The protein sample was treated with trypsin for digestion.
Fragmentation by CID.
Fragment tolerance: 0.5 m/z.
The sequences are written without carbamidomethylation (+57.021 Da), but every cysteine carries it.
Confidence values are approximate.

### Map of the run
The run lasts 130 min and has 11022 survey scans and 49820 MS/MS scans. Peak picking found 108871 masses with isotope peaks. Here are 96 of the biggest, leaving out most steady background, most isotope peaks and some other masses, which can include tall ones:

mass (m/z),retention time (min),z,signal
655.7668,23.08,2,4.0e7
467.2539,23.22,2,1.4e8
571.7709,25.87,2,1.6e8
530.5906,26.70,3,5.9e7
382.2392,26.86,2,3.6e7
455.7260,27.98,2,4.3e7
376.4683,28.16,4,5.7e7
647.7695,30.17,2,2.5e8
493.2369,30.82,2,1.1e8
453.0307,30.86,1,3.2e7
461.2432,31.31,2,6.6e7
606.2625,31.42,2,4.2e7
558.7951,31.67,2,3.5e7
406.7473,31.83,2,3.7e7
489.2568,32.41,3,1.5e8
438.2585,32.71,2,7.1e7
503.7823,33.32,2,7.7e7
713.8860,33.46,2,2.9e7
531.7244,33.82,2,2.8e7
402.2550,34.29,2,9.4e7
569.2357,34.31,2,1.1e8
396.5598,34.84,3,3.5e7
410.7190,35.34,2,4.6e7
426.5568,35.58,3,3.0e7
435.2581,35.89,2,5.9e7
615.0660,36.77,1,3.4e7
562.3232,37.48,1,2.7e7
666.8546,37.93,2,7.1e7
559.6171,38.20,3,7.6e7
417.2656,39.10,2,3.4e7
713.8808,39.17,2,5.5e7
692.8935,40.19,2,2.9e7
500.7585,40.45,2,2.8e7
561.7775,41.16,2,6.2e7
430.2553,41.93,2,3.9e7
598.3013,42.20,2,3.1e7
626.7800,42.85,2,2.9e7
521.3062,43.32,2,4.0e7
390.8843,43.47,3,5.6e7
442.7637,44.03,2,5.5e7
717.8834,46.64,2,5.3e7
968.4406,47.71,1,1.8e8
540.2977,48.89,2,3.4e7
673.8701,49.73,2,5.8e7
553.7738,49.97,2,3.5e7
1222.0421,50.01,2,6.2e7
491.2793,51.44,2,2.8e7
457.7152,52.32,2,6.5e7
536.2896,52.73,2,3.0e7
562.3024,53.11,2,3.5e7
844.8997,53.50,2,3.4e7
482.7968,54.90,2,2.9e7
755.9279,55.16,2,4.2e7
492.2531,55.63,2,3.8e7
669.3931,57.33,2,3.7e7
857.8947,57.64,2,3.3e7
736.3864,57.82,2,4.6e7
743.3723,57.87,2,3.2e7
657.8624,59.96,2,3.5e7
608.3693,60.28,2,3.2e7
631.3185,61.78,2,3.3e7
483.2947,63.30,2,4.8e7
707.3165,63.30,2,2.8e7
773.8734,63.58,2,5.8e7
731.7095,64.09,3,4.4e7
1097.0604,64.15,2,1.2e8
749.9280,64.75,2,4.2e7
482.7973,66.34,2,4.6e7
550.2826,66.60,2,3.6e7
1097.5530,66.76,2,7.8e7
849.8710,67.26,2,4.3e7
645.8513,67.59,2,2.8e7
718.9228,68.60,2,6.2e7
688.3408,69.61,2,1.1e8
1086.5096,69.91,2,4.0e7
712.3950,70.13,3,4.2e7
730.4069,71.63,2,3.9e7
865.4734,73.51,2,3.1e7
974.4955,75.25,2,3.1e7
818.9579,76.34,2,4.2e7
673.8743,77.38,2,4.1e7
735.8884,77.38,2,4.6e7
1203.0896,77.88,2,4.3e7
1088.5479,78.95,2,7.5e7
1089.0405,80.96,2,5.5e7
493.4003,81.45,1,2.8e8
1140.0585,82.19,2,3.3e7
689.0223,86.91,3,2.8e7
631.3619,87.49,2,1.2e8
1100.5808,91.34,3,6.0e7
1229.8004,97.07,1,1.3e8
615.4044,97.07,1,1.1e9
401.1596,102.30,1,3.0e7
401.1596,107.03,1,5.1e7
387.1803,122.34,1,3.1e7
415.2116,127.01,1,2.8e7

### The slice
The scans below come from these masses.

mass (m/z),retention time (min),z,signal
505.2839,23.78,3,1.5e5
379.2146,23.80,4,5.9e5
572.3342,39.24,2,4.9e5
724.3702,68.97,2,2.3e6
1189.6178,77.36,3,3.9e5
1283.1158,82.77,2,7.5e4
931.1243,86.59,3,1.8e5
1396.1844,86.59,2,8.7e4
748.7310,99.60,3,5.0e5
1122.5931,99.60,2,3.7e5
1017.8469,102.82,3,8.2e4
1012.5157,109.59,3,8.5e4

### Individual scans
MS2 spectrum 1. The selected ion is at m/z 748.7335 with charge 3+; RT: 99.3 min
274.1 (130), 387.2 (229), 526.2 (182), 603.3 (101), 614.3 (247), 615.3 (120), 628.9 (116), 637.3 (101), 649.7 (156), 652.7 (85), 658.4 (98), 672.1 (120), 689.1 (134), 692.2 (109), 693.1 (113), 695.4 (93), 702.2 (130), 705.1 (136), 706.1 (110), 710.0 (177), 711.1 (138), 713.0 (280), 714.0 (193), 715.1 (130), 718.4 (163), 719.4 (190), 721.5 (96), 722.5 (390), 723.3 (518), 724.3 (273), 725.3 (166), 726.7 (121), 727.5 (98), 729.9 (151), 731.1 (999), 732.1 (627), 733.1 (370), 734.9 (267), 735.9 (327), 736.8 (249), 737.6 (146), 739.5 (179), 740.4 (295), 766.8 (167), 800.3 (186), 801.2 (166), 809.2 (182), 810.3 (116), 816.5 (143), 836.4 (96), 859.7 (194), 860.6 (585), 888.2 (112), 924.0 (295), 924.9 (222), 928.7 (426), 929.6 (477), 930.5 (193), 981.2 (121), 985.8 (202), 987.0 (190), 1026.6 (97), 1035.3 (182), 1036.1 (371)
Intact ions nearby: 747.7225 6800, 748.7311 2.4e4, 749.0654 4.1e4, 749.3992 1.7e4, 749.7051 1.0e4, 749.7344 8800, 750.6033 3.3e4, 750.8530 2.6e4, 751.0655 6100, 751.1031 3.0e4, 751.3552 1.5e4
Match: GNLLQTIGDQFEQWNILVR [toss-up, 50%]; or GNLLQTIGDQFEQWNLLVR [toss-up, 50%]
Peak identities for the first candidate: 274.1 (y2+) | 387.2 (y3+) | 526.2 (b5+) | 614.3 (y5+) | 615.3 (y5+ 13C) | 722.5 (b7-H2O+ or b13++) | 740.4 (b7+) | 800.3 (y6+) | 924.0 (y15++) | 928.7 (y7+) | 929.6 (b16++)

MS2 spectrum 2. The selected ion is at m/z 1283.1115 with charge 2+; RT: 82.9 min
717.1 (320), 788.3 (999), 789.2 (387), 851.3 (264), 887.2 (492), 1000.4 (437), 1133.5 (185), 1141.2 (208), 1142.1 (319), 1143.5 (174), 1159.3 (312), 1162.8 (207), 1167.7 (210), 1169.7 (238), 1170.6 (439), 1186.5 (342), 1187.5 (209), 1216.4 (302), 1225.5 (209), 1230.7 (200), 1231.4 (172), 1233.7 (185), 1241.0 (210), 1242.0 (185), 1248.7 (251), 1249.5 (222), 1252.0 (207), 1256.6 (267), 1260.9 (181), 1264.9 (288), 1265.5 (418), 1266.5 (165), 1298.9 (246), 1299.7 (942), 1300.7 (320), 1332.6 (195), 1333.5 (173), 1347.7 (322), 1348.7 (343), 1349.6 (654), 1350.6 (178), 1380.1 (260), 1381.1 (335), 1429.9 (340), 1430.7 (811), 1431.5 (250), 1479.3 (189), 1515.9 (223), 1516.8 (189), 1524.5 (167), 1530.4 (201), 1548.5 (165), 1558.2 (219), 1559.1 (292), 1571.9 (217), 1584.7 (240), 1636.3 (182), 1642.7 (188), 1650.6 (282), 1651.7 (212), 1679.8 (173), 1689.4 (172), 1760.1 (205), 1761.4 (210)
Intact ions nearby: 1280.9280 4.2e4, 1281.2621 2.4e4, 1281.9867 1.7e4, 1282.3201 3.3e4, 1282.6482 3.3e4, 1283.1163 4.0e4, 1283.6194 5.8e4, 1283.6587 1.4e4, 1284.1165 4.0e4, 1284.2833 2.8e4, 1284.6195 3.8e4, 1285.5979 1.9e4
Match: LIGWGTTADGEDYWLVANQWNR [very likely, 90%]
Peak identities: 717.1 (y5+) | 788.3 (y6+) | 789.2 (y6+ 13C) | 887.2 (y7+) | 1000.4 (y8+) | 1186.5 (y9+) | 1187.5 (y9+ 13C) | 1216.4 (b12+) | 1332.6 (y10-NH3+) | 1333.5 (y10-NH3+ 13C) | 1349.6 (y10+) | 1350.6 (y10+ 13C) | 1650.6 (y13+) | 1651.7 (y13+ 13C)

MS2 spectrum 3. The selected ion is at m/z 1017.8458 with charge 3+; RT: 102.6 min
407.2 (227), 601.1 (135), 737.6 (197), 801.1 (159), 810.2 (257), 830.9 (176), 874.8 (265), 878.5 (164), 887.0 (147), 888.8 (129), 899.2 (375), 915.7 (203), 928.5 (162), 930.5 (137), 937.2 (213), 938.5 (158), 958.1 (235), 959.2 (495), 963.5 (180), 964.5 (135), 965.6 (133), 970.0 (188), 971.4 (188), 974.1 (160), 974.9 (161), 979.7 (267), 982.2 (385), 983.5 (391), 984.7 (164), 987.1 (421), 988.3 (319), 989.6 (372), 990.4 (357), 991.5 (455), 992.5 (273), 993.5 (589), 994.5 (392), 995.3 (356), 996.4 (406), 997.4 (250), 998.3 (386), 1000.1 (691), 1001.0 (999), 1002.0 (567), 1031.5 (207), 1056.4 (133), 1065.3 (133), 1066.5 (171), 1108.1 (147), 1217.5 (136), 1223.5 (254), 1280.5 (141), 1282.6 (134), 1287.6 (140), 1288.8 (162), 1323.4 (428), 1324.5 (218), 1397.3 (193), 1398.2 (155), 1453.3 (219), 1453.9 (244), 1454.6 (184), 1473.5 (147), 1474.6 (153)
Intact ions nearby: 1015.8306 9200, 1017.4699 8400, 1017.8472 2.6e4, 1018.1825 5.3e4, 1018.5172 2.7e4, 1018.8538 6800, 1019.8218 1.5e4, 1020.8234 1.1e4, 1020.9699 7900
Match: FVIDPQTEGM(ox)ILIGEIGGTAEEDAAAFIK [very likely, 90%]
Peak identities: 407.2 (y3+) | 887.0 (b16++) | 915.7 (b17++) | 930.5 (b8+) | 993.5 (y9+) | 994.5 (y9+ 13C) | 1287.6 (b25++) | 1323.4 (b26++)

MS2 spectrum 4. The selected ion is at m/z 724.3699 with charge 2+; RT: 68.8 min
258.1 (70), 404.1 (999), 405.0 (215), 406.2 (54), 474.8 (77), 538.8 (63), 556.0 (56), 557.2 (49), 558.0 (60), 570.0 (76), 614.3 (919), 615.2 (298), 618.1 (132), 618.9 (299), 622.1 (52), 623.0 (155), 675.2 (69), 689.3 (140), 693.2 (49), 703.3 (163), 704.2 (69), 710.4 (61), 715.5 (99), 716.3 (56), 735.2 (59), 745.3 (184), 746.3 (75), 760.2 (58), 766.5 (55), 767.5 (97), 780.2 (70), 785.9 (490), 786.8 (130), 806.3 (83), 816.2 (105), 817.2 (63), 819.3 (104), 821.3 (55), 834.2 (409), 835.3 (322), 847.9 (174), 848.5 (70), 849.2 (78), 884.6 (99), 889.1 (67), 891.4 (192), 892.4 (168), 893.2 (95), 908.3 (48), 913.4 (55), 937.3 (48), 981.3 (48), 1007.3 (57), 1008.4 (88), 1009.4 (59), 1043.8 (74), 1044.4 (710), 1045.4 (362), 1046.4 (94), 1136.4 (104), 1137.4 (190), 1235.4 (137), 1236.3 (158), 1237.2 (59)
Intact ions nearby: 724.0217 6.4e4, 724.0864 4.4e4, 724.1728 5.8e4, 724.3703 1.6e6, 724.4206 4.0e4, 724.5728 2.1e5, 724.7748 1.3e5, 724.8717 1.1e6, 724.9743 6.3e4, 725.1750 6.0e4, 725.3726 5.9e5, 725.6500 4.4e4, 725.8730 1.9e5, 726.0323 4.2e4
Match: LVVEDFMPLPCK [near certain, 99%]
Peak identities: 404.1 (y3+) | 405.0 (y3+ 13C) | 614.3 (y5+) | 615.2 (y5+ 13C) | 703.3 (b6+) | 704.2 (b6+ 13C) | 715.5 (precursor-H2O++) | 745.3 (y6+) | 746.3 (y6+ 13C) | 806.3 (a7+) | 834.2 (b7+) | 913.4 (b8-H2O+) | 1007.3 (y8+) | 1044.4 (b9+) | 1045.4 (b9+ 13C) | 1136.4 (y9+) | 1235.4 (y10+)

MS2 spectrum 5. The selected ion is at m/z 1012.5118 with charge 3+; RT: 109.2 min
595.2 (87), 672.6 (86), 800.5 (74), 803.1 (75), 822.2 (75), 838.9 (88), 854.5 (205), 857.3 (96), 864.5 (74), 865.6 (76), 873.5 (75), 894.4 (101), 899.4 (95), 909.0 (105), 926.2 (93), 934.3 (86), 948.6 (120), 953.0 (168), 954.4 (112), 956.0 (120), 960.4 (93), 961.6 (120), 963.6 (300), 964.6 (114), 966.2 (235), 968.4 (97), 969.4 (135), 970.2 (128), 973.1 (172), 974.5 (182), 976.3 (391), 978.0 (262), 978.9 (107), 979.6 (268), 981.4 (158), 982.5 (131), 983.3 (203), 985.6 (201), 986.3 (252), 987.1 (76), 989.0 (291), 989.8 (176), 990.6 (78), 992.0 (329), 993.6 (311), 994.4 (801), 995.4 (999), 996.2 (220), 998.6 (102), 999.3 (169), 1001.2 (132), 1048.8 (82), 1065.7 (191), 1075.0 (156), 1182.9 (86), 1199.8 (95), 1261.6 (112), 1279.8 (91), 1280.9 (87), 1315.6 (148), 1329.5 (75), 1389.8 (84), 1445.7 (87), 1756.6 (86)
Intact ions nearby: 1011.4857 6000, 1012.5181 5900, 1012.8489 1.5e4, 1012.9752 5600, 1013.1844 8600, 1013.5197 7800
Match: FVIDPQTEGMILIGEIGGTAEEDAAAFIK [toss-up, 60%]
Peak identities: 822.2 (b15++) | 864.5 (y8+) | 969.4 (b9-H2O+) | 976.3 (y9-NH3+) | 993.6 (y9+) | 1199.8 (b23-H2O++) | 1261.6 (y13-H2O+) | 1279.8 (b25++ or y13+) | 1315.6 (b26++) | 1329.5 (y26-H2O++)

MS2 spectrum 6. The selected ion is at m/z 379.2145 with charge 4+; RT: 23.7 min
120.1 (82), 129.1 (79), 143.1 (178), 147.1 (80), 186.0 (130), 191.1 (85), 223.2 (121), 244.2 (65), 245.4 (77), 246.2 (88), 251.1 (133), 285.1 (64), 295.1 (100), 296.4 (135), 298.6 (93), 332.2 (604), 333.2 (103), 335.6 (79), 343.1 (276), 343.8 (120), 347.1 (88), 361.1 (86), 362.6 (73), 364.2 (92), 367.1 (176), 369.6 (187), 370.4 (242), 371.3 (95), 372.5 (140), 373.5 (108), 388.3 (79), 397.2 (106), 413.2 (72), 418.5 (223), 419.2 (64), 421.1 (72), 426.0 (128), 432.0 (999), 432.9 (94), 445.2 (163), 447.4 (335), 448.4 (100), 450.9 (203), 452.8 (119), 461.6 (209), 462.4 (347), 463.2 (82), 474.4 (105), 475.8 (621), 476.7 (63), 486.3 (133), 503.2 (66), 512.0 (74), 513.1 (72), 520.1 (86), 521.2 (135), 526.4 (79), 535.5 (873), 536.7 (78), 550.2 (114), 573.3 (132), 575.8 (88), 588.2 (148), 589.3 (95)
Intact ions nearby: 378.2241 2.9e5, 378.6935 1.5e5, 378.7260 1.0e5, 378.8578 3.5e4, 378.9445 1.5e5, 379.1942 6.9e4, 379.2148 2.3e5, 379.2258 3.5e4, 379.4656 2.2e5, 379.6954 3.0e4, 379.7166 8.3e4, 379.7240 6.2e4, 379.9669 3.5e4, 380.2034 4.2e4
Match: HIIGEKDEFIGKK [near certain, 99%]
Peak identities: 120.1 (imm. F) | 147.1 (y1+) | 223.2 (a2+ or y4++) | 251.1 (b2+) | 332.2 (y3+) | 364.2 (b3+) | 397.2 (b7++) | 421.1 (b4+) | 445.2 (y4+) | 461.6 (b8++) | 535.5 (b9++) | 550.2 (b5+) | 575.8 (y10++)

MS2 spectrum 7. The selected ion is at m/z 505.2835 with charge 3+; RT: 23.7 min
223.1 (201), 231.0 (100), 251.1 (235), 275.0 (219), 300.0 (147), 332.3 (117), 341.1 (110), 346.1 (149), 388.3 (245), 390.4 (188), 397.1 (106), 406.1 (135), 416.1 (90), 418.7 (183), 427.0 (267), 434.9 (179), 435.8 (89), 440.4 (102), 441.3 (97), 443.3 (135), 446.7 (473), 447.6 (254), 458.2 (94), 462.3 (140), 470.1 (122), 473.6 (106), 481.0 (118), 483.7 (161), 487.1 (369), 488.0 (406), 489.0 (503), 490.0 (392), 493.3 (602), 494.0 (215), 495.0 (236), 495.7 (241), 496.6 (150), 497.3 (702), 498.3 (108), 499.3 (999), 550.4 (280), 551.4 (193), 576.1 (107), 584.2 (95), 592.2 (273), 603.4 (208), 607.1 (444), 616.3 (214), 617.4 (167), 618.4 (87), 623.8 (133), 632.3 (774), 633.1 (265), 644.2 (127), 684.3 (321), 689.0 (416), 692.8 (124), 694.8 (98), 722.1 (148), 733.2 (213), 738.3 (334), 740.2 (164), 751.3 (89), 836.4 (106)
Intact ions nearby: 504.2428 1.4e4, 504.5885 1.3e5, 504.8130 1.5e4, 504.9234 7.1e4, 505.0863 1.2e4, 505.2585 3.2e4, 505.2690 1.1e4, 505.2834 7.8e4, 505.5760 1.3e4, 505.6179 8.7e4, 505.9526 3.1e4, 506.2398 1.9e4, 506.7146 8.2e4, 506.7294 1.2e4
The same neutral mass as scan 6, at another charge and at about the same time. Shared peaks include scan 6's b2+, b7++, y3+ and y10++.
Match: HIIGEKDEFIGKK [near certain, 99%]
Peak identities: 223.1 (a2+ or y4++) | 251.1 (b2+) | 275.0 (y2+) | 332.3 (y3+) | 346.1 (b3-H2O+) | 397.1 (b7++) | 418.7 (y7++) | 499.3 (precursor-H2O+++) | 576.1 (y10++) | 592.2 (y5+ or b10++) | 632.3 (y11++) | 684.3 (b12++) | 689.0 (y12++) | 836.4 (y7+)

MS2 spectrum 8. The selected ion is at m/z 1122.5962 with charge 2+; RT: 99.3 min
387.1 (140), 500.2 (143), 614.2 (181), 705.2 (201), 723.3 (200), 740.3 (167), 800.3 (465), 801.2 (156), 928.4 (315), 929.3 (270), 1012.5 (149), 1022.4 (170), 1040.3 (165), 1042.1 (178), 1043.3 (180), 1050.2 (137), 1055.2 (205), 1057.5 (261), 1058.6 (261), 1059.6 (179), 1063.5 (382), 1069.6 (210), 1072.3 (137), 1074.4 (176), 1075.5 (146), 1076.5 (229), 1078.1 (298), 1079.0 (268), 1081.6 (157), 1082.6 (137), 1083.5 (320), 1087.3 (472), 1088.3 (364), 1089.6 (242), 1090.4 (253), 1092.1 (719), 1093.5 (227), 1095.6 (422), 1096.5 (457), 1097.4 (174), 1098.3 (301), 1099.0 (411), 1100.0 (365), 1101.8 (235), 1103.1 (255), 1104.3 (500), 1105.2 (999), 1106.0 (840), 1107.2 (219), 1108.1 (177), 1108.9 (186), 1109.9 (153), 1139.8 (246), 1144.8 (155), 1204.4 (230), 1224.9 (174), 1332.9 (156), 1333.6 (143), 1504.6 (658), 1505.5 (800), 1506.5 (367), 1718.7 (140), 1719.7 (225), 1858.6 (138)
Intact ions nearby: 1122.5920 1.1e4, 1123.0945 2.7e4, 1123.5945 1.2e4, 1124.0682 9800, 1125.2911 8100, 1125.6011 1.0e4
Match: GNLLQTIGDQFEQWNILVR [toss-up, 45%]; or GNLLQTIGDQFEQWNLLVR [toss-up, 45%]
Peak identities for the first candidate: 387.1 (y3+) | 500.2 (y4+) | 614.2 (y5+) | 723.3 (b7-NH3+) | 740.3 (b7+) | 800.3 (y6+) | 801.2 (y6+ 13C) | 928.4 (y7+) | 1022.4 (b10-H2O+) | 1040.3 (b10+) | 1057.5 (y8+) | 1204.4 (y9+) | 1504.6 (y12+) | 1718.7 (y14+)

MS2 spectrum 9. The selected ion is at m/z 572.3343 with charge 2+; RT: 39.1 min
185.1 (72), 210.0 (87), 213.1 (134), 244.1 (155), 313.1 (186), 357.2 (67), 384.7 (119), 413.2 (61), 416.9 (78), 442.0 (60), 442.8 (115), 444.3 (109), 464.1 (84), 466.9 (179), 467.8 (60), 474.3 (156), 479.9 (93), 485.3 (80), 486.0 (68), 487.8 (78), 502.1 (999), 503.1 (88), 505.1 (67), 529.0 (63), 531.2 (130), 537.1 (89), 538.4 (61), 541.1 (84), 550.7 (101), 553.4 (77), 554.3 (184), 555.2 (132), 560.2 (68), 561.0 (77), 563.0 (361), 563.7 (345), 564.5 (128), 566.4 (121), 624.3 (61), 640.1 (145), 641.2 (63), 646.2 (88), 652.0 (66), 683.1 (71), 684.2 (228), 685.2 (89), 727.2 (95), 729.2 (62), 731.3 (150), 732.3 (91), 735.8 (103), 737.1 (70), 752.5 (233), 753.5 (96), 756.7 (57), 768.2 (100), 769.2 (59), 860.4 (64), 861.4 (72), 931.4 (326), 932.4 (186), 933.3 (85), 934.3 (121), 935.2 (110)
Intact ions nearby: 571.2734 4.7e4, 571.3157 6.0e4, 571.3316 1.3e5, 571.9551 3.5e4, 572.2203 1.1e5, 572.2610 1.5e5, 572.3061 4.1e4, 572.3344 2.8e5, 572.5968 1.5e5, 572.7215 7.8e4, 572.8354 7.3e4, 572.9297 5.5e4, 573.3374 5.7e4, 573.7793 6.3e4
Match: VLAETVSSLPK [near certain, 99%]
Peak identities: 185.1 (a2+) | 213.1 (b2+) | 244.1 (y2+) | 357.2 (y3+) | 413.2 (b4+) | 444.3 (y4+) | 531.2 (y5+) | 563.0 (precursor-H2O++) | 731.3 (y7+) | 732.3 (y7+ 13C) | 860.4 (y8+) | 931.4 (y9+) | 932.4 (y9+ 13C)

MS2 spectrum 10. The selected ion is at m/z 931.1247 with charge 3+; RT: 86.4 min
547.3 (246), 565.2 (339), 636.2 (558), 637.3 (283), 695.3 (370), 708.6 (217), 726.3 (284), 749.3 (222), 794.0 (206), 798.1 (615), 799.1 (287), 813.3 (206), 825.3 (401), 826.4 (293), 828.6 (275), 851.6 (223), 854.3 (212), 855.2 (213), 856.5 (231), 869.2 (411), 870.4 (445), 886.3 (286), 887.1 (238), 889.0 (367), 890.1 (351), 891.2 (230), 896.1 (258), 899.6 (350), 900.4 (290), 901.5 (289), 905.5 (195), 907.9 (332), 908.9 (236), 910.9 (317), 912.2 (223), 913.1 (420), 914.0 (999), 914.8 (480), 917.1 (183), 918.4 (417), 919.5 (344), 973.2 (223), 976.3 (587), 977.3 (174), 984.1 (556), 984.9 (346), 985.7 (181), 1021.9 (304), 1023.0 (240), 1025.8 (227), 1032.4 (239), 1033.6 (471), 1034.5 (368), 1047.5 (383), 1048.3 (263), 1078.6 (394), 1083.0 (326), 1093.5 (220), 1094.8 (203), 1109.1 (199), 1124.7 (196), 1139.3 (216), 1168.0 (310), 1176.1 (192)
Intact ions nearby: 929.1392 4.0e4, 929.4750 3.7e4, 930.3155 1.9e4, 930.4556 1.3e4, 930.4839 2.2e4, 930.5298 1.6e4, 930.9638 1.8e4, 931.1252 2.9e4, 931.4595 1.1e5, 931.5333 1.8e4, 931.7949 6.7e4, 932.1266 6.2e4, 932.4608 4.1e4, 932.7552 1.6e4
Match: LDLDGLVVIGGDDSNTNACLLAENFR [likely, 75%]; or LDLDGIVVIGGDDSNTNACLLAENFR [long shot, 15%]
Peak identities for the first candidate: 547.3 (y9++ or y4-H2O+) | 565.2 (y4+) | 636.2 (y5+) | 637.3 (y5+ 13C) | 726.3 (b7+) | 749.3 (y6+) | 825.3 (b8+) | 870.4 (y15++) | 984.1 (y18++) | 1021.9 (b20++) | 1033.6 (y19++) | 1078.6 (b21++) | 1083.0 (y20++) | 1093.5 (y9+) | 1168.0 (y22++)

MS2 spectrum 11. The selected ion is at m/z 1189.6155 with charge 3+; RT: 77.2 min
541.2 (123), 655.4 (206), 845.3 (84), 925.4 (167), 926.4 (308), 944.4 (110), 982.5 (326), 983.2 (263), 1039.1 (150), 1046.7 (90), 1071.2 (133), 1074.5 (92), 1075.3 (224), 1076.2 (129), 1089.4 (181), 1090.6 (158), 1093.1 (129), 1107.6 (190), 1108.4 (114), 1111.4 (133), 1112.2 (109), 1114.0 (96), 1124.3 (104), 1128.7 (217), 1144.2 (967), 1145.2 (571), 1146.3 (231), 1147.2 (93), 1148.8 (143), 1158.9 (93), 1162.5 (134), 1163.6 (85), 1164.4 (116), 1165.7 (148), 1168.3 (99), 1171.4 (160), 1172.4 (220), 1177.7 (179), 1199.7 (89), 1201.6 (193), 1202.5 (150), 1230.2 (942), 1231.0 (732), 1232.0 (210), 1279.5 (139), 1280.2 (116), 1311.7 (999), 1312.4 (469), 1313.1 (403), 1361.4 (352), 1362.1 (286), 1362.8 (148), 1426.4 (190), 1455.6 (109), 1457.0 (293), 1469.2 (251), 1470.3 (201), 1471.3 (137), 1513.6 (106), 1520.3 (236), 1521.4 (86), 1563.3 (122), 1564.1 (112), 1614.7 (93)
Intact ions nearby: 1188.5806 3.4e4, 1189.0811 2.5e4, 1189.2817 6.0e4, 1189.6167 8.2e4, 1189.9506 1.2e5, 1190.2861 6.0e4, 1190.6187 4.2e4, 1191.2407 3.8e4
Match: ILLTSTSEVYGDPLIHPQPETYWGNVNPIGVR selected as M+1 [very likely, 90%]
Peak identities: 541.2 (y5+) | 655.4 (y6+) | 845.3 (b8+) | 925.4 (y9+) | 944.4 (b9+) | 982.5 (y17++) | 983.2 (b18++) | 1039.1 (y18++) | 1107.6 (b10+) | 1108.4 (b10+ 13C) | 1111.4 (y10+) | 1112.2 (y10+ 13C) | 1144.2 (y20++) | 1164.4 (b11+) | 1201.6 (y21++) | 1230.2 (y22++) | 1279.5 (b12+) | 1311.7 (y23++) | 1361.4 (y24++) | 1469.2 (y26++) | 1513.6 (b27++) | 1563.3 (y28++)

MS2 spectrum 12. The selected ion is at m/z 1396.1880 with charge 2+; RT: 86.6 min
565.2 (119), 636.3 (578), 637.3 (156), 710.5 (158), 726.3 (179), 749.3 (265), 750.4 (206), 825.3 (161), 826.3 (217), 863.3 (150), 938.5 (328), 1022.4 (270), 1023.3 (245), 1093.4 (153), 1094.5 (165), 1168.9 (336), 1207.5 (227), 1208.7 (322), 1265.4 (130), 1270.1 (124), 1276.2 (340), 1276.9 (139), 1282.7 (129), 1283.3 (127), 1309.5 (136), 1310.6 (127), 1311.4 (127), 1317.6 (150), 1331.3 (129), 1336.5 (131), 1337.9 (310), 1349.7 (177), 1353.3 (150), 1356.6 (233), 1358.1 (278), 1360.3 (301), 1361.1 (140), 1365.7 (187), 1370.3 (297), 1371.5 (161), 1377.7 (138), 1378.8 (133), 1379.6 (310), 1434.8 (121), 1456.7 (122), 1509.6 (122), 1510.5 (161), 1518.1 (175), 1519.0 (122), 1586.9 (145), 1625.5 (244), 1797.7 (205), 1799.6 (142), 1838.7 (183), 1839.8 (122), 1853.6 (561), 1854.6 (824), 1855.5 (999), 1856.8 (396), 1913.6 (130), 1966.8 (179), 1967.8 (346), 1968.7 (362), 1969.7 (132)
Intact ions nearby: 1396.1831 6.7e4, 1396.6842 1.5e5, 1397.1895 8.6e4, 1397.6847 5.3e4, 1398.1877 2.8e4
Match: LDLDGLVVIGGDDSNTNACLLAENFR [likely, 75%]; or LDLDGIVVIGGDDSNTNACLLAENFR [long shot, 15%]
Peak identities for the first candidate: 565.2 (y4+) | 636.3 (y5+) | 637.3 (y5+ 13C) | 726.3 (b7+) | 749.3 (y6+) | 825.3 (b8+) | 938.5 (b9+) | 1022.4 (y8+) | 1093.4 (y9+) | 1207.5 (y10+) | 1509.6 (y13+) | 1853.6 (y17+) | 1966.8 (y18+)

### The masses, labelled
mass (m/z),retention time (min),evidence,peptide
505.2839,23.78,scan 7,HIIGEKDEFIGKK
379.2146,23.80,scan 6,HIIGEKDEFIGKK
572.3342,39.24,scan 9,VLAETVSSLPK
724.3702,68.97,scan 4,LVVEDFMPLPCK
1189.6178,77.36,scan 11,ILLTSTSEVYGDPLIHPQPETYWGNVNPIGVR selected as M+1
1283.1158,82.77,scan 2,LIGWGTTADGEDYWLVANQWNR
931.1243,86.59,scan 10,LDLDGLVVIGGDDSNTNACLLAENFR (I or L uncertain)
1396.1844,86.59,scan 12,LDLDGLVVIGGDDSNTNACLLAENFR (I or L uncertain)
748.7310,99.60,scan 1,GNLLQTIGDQFEQWNILVR (I or L uncertain)
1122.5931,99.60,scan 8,GNLLQTIGDQFEQWNILVR (I or L uncertain)
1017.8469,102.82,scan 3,FVIDPQTEGM(ox)ILIGEIGGTAEEDAAAFIK
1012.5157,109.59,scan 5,FVIDPQTEGMILIGEIGGTAEEDAAAFIK (uncertain)